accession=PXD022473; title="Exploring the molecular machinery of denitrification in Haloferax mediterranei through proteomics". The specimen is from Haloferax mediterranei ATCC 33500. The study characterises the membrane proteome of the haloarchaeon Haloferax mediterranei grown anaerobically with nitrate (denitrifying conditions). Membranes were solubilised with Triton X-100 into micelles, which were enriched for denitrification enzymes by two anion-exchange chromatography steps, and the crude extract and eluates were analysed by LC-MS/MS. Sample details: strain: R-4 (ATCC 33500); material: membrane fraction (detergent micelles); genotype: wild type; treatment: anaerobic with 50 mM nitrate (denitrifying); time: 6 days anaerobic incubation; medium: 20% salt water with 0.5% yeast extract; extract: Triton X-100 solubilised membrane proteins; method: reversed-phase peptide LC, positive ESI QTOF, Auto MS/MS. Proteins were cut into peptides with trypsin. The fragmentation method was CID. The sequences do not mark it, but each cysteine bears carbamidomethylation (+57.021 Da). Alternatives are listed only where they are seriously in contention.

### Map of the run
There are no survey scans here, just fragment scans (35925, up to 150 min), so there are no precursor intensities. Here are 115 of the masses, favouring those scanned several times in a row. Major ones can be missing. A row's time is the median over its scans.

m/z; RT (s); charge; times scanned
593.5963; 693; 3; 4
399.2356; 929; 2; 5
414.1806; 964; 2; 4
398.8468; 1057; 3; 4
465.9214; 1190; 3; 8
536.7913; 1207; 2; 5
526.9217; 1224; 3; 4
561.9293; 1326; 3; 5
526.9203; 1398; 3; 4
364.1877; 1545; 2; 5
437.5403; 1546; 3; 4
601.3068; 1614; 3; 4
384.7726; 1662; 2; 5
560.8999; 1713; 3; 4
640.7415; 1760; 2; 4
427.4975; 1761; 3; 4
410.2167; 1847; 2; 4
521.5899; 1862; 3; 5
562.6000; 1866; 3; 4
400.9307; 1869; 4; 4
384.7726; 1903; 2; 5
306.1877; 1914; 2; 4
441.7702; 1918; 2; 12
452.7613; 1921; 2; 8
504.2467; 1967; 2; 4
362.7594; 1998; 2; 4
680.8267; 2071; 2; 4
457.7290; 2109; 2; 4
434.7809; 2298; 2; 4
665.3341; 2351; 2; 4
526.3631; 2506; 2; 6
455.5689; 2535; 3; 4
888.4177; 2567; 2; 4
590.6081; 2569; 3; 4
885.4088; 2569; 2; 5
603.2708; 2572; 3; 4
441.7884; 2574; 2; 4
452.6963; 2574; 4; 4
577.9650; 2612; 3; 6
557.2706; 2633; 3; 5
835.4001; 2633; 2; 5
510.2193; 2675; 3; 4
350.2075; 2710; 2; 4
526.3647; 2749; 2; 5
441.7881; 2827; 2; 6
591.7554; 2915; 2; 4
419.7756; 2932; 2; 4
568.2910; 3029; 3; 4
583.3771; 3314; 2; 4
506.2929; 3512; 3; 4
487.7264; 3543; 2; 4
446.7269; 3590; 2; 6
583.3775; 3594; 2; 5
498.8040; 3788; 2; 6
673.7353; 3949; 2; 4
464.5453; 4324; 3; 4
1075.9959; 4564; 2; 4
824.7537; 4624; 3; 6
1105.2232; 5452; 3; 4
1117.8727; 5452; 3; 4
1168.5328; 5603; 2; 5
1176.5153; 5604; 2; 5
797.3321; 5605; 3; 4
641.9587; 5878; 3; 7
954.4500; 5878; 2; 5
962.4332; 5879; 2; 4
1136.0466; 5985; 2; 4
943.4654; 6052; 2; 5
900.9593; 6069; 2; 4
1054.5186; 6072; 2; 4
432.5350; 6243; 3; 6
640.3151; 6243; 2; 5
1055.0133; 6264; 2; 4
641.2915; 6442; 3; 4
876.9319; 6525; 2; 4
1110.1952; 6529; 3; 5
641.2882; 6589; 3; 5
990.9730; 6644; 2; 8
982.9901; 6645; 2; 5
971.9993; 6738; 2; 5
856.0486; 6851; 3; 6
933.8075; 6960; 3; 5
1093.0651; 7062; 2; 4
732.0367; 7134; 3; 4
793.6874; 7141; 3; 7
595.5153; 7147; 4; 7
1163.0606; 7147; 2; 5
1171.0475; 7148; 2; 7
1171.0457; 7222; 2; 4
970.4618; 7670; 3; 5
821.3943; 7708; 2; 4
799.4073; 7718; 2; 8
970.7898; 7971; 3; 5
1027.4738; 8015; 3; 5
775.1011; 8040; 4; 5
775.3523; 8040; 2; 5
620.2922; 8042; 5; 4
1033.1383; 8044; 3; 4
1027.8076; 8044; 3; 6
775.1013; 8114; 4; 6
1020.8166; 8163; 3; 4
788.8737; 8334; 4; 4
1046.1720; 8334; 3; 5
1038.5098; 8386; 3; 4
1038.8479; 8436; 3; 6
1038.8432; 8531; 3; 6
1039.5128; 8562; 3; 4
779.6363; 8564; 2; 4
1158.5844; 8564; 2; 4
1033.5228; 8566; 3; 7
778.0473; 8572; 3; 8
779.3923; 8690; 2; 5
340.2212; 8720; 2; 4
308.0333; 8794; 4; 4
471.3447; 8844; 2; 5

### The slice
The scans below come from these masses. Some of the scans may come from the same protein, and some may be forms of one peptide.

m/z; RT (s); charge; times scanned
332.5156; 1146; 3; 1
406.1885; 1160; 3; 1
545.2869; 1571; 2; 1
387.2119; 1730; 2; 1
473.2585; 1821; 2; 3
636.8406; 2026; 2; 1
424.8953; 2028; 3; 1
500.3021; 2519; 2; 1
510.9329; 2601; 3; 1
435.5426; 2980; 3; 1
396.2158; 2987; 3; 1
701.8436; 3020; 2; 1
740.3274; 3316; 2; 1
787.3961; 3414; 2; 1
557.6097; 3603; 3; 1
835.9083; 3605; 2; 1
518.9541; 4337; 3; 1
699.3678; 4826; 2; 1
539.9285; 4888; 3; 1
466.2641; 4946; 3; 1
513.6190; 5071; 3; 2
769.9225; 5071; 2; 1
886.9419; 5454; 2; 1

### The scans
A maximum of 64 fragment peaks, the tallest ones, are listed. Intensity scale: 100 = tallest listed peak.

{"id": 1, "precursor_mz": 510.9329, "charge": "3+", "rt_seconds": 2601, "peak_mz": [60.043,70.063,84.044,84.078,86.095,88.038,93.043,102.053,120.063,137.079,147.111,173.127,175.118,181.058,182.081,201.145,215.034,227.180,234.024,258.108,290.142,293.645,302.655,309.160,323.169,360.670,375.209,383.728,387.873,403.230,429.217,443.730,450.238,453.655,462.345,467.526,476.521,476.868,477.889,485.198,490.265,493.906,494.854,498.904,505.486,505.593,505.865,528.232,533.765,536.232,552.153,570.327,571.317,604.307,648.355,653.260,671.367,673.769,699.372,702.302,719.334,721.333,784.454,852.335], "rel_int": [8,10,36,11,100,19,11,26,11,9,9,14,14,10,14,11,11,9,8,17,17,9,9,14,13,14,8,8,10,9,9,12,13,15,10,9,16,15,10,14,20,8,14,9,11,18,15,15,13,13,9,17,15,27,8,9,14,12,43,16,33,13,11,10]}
Top candidate: KAIEQELDNSLDR
P(correct): 0.99
Peak labels:
ion	m/z
immonium L/I	86.095
b6	699.372
immonium E-H2O	84.044
y6	719.334
y5	604.307
y4	490.265
y2	290.142
b5	570.327
y6-NH3	702.302
y1	175.118
y3	403.230
y5^2	302.655
y5-H2O^2	293.645

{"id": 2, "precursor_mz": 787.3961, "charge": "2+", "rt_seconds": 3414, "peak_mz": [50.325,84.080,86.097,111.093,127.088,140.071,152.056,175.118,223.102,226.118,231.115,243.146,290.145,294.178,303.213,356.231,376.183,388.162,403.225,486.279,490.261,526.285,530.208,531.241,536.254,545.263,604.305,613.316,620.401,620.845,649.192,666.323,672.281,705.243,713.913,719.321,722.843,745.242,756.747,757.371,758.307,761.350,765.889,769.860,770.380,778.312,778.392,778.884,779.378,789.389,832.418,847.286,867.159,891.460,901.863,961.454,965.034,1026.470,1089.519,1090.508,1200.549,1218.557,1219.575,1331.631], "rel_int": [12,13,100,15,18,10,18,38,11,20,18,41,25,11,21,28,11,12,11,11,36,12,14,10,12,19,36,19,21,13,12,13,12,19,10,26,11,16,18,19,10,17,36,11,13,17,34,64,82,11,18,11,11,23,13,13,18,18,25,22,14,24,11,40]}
Relative to scan 1, this peptide measures about 43.00 Da heavier. Recurring here: scan 1's y1, y2, y3, y4, y5 and y6.
Top candidate: K(+43.01)AIEQELDNSLDR
P(correct): 0.85
Peak labels:
ion	m/z
immonium L/I	86.097
precursor-NH3^2	778.884
b2	243.146
y11	1331.631
y1	175.118
y4	490.261
y5	604.305
precursor-H2O^2	778.392
b3	356.231
y6	719.321
y9	1089.519
y2	290.145
y10	1218.557
b2-NH3	226.118
y9^2	545.263
y7	832.418
y10-H2O	1200.549
y11^2	666.323
y8	961.454
y9-H2O^2	536.254
y3	403.225

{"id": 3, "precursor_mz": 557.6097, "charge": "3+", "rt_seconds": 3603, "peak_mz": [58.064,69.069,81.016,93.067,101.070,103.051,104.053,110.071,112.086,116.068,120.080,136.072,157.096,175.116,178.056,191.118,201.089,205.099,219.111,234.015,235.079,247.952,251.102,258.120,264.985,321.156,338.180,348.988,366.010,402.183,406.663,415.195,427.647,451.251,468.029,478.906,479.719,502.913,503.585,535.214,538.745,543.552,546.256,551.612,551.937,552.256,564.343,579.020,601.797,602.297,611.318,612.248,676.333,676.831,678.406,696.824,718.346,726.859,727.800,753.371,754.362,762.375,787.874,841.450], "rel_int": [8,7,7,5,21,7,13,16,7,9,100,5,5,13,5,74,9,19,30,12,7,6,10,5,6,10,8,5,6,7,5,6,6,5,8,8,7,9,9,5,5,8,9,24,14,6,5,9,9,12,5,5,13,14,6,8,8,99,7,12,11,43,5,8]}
Top candidate: FATMQNHYNLLYR
P(correct): 0.99
Peak labels:
ion	m/z
immonium F	120.080
y11^2	726.859
a2	191.118
y12^2	762.375
b2	219.111
precursor-H2O^3	551.612
immonium Q	101.070
immonium H	110.071
precursor-NH3^3	551.937
y10^2 13C	676.831
y1	175.116
y10^2	676.333
immonium M	104.053
y12-H2O^2	753.371
y9-NH3^2	602.297
y2-NH3	321.156
y11-NH3^2	718.346
y2	338.180
y6	841.450
immonium R-NH3	112.086
y5	678.406
y4	564.343
immonium Y	136.072

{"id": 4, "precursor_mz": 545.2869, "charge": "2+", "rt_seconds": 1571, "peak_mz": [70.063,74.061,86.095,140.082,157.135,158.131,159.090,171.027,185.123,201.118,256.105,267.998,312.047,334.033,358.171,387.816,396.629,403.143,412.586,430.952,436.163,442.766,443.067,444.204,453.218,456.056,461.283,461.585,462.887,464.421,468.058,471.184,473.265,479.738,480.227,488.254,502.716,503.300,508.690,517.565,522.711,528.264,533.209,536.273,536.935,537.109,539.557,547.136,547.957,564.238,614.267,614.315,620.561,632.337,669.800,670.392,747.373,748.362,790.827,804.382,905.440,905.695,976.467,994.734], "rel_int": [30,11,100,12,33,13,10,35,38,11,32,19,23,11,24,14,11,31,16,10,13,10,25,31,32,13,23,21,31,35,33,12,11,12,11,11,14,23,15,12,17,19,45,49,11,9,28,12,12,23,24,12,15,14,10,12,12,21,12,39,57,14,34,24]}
Top candidate: IATGDELTNR
P(correct): 0.90
Peak labels:
ion	m/z
immonium L/I	86.095
y8	905.440
precursor-H2O^2	536.273
y7	804.382
y9	976.467
a2	157.135
y8^2	453.218
y4	503.300
y5	632.337
y6	747.373
y9-H2O^2	479.738
y5-H2O	614.315
immonium T	74.061
y9-NH3^2	480.227

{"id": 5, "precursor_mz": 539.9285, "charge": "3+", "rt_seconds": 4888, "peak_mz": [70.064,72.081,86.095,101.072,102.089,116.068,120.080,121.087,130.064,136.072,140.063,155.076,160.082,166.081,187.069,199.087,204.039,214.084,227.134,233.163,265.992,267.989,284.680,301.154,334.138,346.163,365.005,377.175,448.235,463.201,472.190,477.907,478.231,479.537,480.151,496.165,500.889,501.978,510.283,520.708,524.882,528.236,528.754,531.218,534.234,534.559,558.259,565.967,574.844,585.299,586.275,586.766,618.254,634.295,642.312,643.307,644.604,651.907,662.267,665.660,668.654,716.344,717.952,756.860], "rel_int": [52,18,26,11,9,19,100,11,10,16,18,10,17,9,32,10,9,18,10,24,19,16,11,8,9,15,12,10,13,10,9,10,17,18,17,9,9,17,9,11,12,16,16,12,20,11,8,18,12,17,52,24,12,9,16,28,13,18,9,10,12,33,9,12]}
Top candidate: DAFLDADWVHCIR
P(correct): 0.90
Peak labels:
ion	m/z
immonium F	120.080
y9^2	586.275
y11^2	716.344
b2	187.069
immonium L/I	86.095
immonium V	72.081
y4	585.299
y8^2	528.754
y3	448.235
b3	334.138
y10-NH3^2	634.295

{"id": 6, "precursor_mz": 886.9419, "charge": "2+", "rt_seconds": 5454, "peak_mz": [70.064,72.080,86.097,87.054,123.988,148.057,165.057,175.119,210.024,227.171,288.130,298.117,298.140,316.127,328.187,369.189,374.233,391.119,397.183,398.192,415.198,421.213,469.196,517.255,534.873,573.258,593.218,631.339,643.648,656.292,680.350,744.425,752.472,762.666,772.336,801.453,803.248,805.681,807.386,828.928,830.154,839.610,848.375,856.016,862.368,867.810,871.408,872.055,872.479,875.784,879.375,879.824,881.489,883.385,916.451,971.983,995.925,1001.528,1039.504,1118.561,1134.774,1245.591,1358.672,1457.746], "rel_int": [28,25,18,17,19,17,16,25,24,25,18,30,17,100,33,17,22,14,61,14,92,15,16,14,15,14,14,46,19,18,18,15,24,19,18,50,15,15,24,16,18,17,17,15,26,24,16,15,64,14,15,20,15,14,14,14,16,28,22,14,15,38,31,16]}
Top candidate: EWVLDEEAGLELVDR
P(correct): 0.99
Peak labels:
ion	m/z
b2	316.127
b3	415.198
y8	872.479
b3-H2O	397.183
y7	801.453
y5	631.339
y11	1245.591
int(VLD)	328.187
y12	1358.672
b2-H2O	298.117
y9	1001.528
immonium V	72.080
y1	175.119
immonium L/I	86.097
b6	772.336
a2	288.130
y13	1457.746
y6	744.425
b7-H2O	883.385

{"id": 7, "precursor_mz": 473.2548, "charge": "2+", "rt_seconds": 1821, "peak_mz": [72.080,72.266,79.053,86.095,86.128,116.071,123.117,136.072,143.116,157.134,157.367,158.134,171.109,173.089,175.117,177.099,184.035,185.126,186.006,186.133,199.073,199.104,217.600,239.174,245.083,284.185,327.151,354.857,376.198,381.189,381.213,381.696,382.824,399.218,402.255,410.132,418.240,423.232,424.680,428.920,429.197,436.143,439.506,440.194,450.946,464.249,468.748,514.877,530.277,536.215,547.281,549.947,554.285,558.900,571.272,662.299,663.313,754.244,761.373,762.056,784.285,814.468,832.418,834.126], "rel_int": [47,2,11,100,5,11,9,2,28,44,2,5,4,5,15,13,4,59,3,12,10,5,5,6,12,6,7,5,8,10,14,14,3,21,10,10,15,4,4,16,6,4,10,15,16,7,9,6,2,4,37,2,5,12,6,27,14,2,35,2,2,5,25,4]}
Top candidate: LAVDESVGR
P(correct): 0.99
Peak labels:
ion	m/z
immonium L/I	86.095
b2	185.126
immonium V	72.080
a2	157.134
y5	547.281
y7	761.373
int(AV-CO)	143.116
y6	662.299
y8	832.418
b4	399.218
y1	175.117
y4	418.240
b4-H2O	381.213
y7^2	381.189
precursor-H2O^2	464.249
int(AV)	171.109

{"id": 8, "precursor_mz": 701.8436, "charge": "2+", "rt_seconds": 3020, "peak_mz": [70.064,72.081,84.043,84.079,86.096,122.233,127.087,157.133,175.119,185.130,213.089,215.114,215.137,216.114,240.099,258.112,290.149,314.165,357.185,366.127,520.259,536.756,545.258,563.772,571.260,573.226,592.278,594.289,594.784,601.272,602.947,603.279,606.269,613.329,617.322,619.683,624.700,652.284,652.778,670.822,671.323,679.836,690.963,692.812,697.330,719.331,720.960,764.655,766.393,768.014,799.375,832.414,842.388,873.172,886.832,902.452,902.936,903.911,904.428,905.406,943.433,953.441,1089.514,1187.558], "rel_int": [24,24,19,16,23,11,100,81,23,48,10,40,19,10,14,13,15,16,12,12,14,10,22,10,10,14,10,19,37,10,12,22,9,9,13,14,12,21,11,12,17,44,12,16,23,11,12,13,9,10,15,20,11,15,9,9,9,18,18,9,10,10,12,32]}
Against scan 1, the neutral mass is about 128.10 Da lighter. Shared peaks include scan 1's y1, y2 and y6.
Top candidate: AIEQELDNSLDR
P(correct): 0.99
Peak labels:
ion	m/z
a2	157.133
b2	185.130
immonium L/I	86.096
y1	175.119
y9^2	545.258
y7	832.414
immonium E-H2O	84.043
b3	314.165
b7	799.375
y2	290.149
y9	1089.514
y6	719.331
y10-NH3^2	601.272
y9-NH3^2	536.756
y8-H2O	943.433

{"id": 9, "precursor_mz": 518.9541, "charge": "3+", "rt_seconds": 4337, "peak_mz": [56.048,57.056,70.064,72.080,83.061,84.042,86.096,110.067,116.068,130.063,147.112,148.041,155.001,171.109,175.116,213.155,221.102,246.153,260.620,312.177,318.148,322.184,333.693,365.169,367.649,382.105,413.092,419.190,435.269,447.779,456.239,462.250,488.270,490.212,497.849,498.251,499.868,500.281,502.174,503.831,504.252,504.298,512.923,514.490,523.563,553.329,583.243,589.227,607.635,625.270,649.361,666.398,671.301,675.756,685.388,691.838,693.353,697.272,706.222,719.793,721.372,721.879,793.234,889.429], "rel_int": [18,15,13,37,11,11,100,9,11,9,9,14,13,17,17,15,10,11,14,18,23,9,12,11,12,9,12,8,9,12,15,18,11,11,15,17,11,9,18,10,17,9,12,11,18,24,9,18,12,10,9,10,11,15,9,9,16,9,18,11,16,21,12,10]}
Top candidate: LGM(+15.99)ETLDLLQIHR
P(correct): 0.90
Peak labels:
ion	m/z
immonium L/I	86.096
y4	553.329
b3	318.148
y12^2 13C	721.879
y2	312.177
y1	175.116
b2	171.109
y12^2	721.372
b8	889.429
y5	666.398
y8^2	504.298

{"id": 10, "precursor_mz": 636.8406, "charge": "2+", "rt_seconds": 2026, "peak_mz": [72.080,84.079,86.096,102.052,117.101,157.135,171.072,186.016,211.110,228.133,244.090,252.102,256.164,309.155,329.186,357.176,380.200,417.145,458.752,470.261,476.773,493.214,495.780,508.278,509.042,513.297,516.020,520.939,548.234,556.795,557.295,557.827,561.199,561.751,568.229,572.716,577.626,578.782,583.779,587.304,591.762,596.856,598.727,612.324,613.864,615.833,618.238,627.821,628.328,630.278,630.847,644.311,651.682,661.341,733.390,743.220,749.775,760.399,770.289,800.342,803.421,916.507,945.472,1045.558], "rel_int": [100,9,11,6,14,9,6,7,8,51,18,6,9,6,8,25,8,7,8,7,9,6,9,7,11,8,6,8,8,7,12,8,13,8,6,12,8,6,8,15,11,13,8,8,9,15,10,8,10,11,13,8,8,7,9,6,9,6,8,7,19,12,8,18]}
Top candidate: VQELAAEKDVK(+43.01)
P(correct): 0.75
Other contenders: VQELAAEK(+43.01)DVK, 0.10
Peak labels (top candidate):
ion	m/z
immonium V	72.080
b2	228.133
b3	357.176
y7	803.421
y9	1045.558
y10^2	587.304
y8	916.507
immonium L/I	86.096
precursor-NH3^2	628.328
immonium K-NH3	84.079
int(LAA)	256.164
a3	329.186
b6	612.324
y8^2	458.752
y5-NH3	644.311
b2-NH3	211.110
b4	470.261
y5	661.341
y10-NH3^2	578.782

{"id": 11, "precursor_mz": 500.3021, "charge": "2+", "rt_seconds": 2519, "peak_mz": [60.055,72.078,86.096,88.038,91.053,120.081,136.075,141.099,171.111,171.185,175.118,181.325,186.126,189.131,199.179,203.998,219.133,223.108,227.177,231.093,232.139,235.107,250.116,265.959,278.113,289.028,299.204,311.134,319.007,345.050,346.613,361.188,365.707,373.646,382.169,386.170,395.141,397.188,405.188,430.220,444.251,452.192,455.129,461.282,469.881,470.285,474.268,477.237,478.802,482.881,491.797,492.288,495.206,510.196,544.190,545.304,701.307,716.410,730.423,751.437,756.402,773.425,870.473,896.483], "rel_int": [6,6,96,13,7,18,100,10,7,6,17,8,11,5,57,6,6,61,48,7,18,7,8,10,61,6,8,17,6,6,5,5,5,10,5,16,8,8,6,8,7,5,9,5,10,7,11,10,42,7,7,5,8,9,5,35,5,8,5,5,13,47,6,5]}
Top candidate: ILGK(+43.01)ALEGR
P(correct): 0.90
Peak labels:
ion	m/z
immonium L/I	86.096
a2	199.179
b2	227.177
y7	773.425
y5	545.304
y2	232.139
y1	175.118
y7-NH3	756.402
y4	474.268
y6	716.410
precursor-NH3^2	491.797
b7-NH3	751.437
y3	361.188

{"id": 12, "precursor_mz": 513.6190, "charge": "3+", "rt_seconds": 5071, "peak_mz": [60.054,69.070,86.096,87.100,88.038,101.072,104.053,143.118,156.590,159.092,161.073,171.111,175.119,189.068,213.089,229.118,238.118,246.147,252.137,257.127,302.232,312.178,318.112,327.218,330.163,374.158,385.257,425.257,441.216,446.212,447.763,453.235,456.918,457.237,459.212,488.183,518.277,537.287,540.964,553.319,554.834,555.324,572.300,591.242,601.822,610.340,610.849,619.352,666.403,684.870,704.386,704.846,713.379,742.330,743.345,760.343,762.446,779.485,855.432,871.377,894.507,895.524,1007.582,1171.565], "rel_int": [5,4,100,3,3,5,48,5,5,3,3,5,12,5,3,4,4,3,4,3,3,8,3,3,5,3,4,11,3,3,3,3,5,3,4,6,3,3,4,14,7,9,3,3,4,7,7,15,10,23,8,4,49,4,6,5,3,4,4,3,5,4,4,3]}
Against scan 9, this peptide measures about 16.01 Da lighter. The peaks in common include that scan's b2, y1, y2, y4 and y5. Shifted by that mass, divided by the ion's charge: scan 9's y12^2 to 713.379.
Top candidate: LGMETLDLLQIHR
P(correct): 0.99
Peak labels:
ion	m/z
immonium L/I	86.096
y12^2	713.379
immonium M	104.053
y11^2	684.870
y10^2	619.352
y4	553.319
y1	175.119
y3	425.257
y5	666.403
y12-H2O^2	704.386
y2	312.178
y10-H2O^2	610.340
y9^2	554.834
y2^2	156.590
int(GM)	189.068
y7	894.507
b7	760.343
b2	171.111
immonium Q	101.072
a2	143.118
int(TLD)	330.163
b7-H2O	742.330
b8-H2O	855.432
y8	1007.582
int(LD)	229.118
y6	779.485
y7^2	447.763
immonium D	88.038
immonium L/I 13C	87.100
int(GME)	318.112
int(GM-CO)	161.073

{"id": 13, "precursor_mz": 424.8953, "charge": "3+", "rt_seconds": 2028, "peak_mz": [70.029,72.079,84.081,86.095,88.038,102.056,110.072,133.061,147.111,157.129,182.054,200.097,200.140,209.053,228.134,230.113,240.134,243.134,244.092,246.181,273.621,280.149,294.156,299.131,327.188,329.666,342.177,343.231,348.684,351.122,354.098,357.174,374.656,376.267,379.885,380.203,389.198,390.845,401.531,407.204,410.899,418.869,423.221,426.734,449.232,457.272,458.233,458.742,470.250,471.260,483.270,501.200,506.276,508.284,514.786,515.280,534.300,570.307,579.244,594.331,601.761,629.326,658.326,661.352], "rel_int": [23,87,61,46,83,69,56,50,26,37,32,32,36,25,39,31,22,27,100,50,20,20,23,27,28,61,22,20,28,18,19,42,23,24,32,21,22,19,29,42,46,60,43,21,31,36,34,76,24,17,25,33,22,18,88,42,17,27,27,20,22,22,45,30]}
Top candidate: none found

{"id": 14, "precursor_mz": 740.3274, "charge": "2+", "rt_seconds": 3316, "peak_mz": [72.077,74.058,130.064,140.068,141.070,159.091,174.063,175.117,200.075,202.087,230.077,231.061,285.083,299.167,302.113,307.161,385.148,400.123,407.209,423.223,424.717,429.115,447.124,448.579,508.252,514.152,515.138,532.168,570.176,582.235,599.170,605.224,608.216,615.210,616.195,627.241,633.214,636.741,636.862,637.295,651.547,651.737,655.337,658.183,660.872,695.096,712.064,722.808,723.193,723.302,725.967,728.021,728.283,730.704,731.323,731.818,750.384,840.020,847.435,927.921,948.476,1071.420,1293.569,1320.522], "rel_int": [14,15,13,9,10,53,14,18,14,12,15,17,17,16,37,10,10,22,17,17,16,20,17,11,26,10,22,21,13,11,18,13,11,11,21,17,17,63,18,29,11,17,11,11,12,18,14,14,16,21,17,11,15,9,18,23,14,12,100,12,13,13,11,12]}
Top candidate: WDDDTPIETTMR
P(correct): 0.99
Peak labels:
ion	m/z
y7	847.435
immonium W	159.091
b2	302.113
y5	637.295
y4	508.252
precursor-NH3^2	731.818
b4	532.168
y1	175.117
precursor-H2O^2	731.323
b5	633.214
y3	407.209
y6	750.384
y8	948.476
y11	1293.569
b5-H2O	615.210
b4-H2O	514.152

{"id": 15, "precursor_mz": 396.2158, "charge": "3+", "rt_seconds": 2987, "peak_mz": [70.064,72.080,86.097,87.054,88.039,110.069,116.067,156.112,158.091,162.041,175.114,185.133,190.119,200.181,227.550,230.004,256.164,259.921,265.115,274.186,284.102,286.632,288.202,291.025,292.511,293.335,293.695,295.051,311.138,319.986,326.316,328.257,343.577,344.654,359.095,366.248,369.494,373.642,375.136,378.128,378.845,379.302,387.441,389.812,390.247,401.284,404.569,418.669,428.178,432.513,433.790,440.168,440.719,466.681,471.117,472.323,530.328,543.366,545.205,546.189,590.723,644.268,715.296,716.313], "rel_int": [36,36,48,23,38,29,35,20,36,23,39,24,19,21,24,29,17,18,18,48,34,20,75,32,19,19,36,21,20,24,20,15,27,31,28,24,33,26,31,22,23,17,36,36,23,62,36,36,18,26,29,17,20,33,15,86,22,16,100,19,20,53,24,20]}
Top candidate: YHEDVAALIR
P(correct): 0.95
Peak labels:
ion	m/z
b4	545.205
y4	472.323
y2	288.202
y3	401.284
b5	644.268
immonium L/I	86.097
immonium D	88.039
y1-NH3	158.091
immonium V	72.080
immonium H	110.069
b6	715.296
int(AAL)	256.164
y5	543.366

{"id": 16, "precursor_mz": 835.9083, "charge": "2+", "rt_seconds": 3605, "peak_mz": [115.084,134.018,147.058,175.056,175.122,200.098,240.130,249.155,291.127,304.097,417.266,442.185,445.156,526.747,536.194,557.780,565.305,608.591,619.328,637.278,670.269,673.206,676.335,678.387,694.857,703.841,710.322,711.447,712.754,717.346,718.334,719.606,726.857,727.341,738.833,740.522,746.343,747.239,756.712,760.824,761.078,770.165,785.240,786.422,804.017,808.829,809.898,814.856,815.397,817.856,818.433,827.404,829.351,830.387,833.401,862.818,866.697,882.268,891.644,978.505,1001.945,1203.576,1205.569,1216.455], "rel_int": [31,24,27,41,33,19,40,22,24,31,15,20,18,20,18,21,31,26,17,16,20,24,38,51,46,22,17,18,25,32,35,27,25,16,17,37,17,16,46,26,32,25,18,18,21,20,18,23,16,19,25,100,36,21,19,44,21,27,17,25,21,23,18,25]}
Same neutral mass as scan 3, at another charge and at about the same time. The peaks in common include that scan's y1, y10^2 and y11^2.
Top candidate: FATMQNHYNLLYR
P(correct): 0.90
Peak labels:
ion	m/z
precursor-NH3^2	827.404
y5	678.387
y10^2	676.335
y11-NH3^2	718.334
y1	175.122
y7	978.505
y11^2	726.857
y9-NH3	1203.576

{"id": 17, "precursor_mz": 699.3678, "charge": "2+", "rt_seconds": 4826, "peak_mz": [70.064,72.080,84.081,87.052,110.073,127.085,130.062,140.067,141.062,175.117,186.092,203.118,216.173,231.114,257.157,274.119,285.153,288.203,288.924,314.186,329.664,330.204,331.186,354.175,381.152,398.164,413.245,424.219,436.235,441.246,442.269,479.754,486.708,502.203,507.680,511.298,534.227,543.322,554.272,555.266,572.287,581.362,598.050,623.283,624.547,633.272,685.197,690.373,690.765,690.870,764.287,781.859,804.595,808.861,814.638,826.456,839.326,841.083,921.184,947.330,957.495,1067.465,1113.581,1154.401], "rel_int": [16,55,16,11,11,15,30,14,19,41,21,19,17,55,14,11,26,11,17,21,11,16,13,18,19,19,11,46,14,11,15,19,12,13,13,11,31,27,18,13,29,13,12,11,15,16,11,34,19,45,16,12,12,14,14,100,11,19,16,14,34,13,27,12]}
Top candidate: QGVGVMPWSPLAR
P(correct): 0.90
Peak labels:
ion	m/z
y7	826.456
immonium V	72.080
int(VM)	231.114
b5-NH3	424.219
precursor-NH3^2	690.870
y1	175.117
precursor-H2O^2	690.373
y8	957.495
b6	572.287
y10	1113.581
y5	543.322
b3	285.153
b6-H2O	554.272
immonium P	70.064
a3	257.157
b6-NH3	555.266
int(WS)	274.119
b5	441.246

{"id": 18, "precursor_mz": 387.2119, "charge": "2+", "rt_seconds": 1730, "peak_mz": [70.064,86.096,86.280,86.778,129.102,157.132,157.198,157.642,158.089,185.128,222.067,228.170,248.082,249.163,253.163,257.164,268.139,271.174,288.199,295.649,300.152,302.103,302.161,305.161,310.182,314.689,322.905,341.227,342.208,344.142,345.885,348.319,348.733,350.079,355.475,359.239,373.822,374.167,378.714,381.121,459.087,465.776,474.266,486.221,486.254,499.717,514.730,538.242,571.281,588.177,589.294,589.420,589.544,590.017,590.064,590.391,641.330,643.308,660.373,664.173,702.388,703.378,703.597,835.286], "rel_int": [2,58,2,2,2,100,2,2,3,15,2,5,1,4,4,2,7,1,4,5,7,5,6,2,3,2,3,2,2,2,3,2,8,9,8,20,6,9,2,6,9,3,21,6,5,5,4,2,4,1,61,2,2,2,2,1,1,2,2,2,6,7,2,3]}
Top candidate: ALDDAIR
P(correct): 0.98
Peak labels:
ion	m/z
a2	157.132
y5	589.294
immonium L/I	86.096
y4	474.266
y3	359.239
b2	185.128
b3	300.152
y6	702.388
b5	486.221
y2	288.199
y5-H2O	571.281
int(LDD)	344.142
y3-NH3	342.208
y3-H2O	341.227
y2-NH3	271.174

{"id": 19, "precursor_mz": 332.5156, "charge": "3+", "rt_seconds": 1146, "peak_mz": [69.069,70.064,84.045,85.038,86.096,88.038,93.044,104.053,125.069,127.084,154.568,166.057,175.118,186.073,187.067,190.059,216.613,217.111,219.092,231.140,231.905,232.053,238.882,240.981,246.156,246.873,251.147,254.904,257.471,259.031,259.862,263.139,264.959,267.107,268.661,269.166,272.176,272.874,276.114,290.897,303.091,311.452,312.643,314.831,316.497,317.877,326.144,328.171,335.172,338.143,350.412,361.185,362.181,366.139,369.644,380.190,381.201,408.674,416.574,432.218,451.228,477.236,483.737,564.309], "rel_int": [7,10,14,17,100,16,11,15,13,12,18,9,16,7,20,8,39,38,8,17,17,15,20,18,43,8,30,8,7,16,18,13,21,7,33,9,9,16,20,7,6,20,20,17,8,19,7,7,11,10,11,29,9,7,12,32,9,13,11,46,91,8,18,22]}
Top candidate: LHEAIADAR
P(correct): 0.99
Peak labels:
ion	m/z
immonium L/I	86.096
b4	451.228
y4	432.218
y2	246.156
y4^2	216.613
b4-H2O^2	217.111
b3	380.190
b2	251.147
y3	361.185
b5	564.309
y1	175.118
immonium D	88.038
immonium E-H2O	84.045
int(HEA)	338.143
b3-H2O	362.181
int(HE)	267.107

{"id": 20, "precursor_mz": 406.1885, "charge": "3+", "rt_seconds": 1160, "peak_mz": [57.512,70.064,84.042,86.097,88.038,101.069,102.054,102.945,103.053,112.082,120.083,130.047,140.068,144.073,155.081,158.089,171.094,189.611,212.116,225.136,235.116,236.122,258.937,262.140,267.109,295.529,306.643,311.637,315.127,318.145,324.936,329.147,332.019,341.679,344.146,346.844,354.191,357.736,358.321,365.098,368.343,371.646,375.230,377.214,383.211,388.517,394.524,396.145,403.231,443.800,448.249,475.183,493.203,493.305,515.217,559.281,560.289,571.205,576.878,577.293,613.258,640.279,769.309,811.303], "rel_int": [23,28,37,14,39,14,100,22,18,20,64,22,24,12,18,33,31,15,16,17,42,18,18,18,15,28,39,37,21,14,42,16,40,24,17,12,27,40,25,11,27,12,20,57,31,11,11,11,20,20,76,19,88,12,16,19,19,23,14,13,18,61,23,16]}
Top candidate: PHEEFEATTR
P(correct): 0.90
Peak labels:
ion	m/z
immonium E	102.054
b4	493.203
y4	448.249
immonium F	120.083
b5	640.279
y3	377.214
b2	235.116
b5-H2O^2	311.637
immonium P	70.064
b6	769.309
y5-H2O	559.281
y5	577.293

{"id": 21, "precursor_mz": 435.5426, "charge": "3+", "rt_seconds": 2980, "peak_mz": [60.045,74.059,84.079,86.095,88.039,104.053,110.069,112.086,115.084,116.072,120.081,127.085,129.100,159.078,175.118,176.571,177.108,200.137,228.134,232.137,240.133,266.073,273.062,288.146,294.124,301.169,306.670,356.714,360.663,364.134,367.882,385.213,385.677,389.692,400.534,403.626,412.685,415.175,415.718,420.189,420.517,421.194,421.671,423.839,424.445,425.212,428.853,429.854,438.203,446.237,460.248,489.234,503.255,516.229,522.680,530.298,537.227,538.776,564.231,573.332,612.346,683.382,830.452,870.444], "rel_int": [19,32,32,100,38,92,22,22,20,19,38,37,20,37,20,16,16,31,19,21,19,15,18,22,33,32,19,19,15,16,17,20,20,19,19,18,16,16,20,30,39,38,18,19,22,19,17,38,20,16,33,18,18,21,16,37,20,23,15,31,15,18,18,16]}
Top candidate: unknown

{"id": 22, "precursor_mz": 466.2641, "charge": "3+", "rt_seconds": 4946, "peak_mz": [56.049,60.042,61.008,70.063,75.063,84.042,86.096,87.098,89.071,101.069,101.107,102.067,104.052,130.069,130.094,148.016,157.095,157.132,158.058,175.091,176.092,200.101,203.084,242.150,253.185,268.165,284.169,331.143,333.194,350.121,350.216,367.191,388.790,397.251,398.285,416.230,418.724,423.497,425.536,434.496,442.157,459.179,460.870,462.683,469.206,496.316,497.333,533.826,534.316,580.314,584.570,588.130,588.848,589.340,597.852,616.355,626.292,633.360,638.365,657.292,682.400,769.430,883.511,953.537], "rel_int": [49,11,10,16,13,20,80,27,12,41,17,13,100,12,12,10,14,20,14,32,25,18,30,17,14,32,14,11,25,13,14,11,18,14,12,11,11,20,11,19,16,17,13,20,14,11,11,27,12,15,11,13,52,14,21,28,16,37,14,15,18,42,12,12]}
Top candidate: MAQIALSWVLHK
P(correct): 0.99
Peak labels:
ion	m/z
immonium M	104.052
immonium L/I	86.096
y10-H2O^2	588.848
y6	769.430
immonium Q	101.069
y11^2	633.360
a2	175.091
b2	203.084
y9^2	533.826
y5-NH3^2	333.194
y10^2	597.852
immonium Q-NH3	84.042
int(AQ)	200.101
y5	682.400
int(QI)	242.150
immonium K	101.107
y3	397.251
y10-NH3^2	589.340
int(VLH)	350.216
y2	284.169
y8	953.537
b3	331.143
y4	496.316

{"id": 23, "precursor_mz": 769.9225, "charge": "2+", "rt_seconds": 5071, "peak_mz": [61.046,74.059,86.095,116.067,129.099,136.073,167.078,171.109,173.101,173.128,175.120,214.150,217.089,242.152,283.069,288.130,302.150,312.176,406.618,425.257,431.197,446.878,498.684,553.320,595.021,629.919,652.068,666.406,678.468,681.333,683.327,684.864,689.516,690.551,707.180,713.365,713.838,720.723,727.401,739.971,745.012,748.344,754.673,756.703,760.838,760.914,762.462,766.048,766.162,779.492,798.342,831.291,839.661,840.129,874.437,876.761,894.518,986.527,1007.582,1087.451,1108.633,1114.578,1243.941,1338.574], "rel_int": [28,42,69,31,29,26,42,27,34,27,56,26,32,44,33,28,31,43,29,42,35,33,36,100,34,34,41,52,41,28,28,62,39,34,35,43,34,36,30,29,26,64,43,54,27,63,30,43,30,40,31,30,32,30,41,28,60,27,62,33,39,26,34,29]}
Same neutral mass as scan 12, in a different charge state and at about the same time. Shared peaks include scan 12's y2, y3, y4, y5, y6, y7, y8 and y11^2.
Top candidate: LGMETLDLLQIHR
P(correct): 0.99
Peak labels:
ion	m/z
y4	553.320
immonium L/I	86.095
precursor-H2O^2	760.914
y8	1007.582
y11^2	684.864
y7	894.518
y1	175.120
y5	666.406
y2	312.176
immonium T	74.059
y3	425.257
y6	779.492
y9	1108.633
b4	431.197
b3	302.150
y6-NH3	762.462
b9	986.527
b10	1114.578

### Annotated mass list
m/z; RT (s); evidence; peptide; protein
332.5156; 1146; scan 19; LHEAIADAR; ddh
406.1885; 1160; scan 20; PHEEFEATTR; Aldo/keto reductase (I3R3Z7)
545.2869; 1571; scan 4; IATGDELTNR; ddh
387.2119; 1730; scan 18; ALDDAIR; Aldo/keto reductase (I3R3Z7)
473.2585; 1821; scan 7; LAVDESVGR; ddh
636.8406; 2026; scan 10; VQELAAEKDVK(+43.01) (site uncertain); Aldo/keto reductase (I3R3Z7)
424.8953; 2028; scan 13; unknown; -
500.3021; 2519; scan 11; ILGK(+43.01)ALEGR; Aldo/keto reductase (I3R3Z7)
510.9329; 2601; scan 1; KAIEQELDNSLDR; Aldo/keto reductase (I3R3Z7)
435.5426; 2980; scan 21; unknown; -
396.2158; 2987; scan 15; YHEDVAALIR; ddh
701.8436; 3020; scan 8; AIEQELDNSLDR; Aldo/keto reductase (I3R3Z7)
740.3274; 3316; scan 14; WDDDTPIETTMR; Aldo/keto reductase (I3R3Z7)
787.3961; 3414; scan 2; K(+43.01)AIEQELDNSLDR; Aldo/keto reductase (I3R3Z7)
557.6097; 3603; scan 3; FATMQNHYNLLYR; Aldo/keto reductase (I3R3Z7)
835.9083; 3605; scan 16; FATMQNHYNLLYR; Aldo/keto reductase (I3R3Z7)
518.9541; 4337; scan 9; LGM(+15.99)ETLDLLQIHR; Aldo/keto reductase (I3R3Z7)
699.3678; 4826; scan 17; QGVGVMPWSPLAR; Aldo/keto reductase (I3R3Z7)
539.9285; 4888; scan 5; DAFLDADWVHCIR; ddh
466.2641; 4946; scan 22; MAQIALSWVLHK; Aldo/keto reductase (I3R3Z7)
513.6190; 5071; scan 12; LGMETLDLLQIHR; Aldo/keto reductase (I3R3Z7)
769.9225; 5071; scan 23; LGMETLDLLQIHR; Aldo/keto reductase (I3R3Z7)
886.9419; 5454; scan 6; EWVLDEEAGLELVDR; Aldo/keto reductase (I3R3Z7)

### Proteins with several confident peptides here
- Scans 1, 2, 3, 6, 8, 9, 10, 11, 12, 14, 16, 17, 18, 20, 22 and 23: 12 peptides of Aldo/keto reductase (HFX_1244, I3R3Z7). These scans cover residues 30-44, 67-75, 102-146, 178-190, 203-215, 221-230 and 254-276 of its 324 residues.
- Scans 4, 5, 7, 15 and 19: 5 peptides of D-2-hydroxyacid dehydrogenase (ddh, Q2VEQ7). These scans cover residues 6-14, 54-66, 183-191, 282-291 and 297-306 of its 308 residues.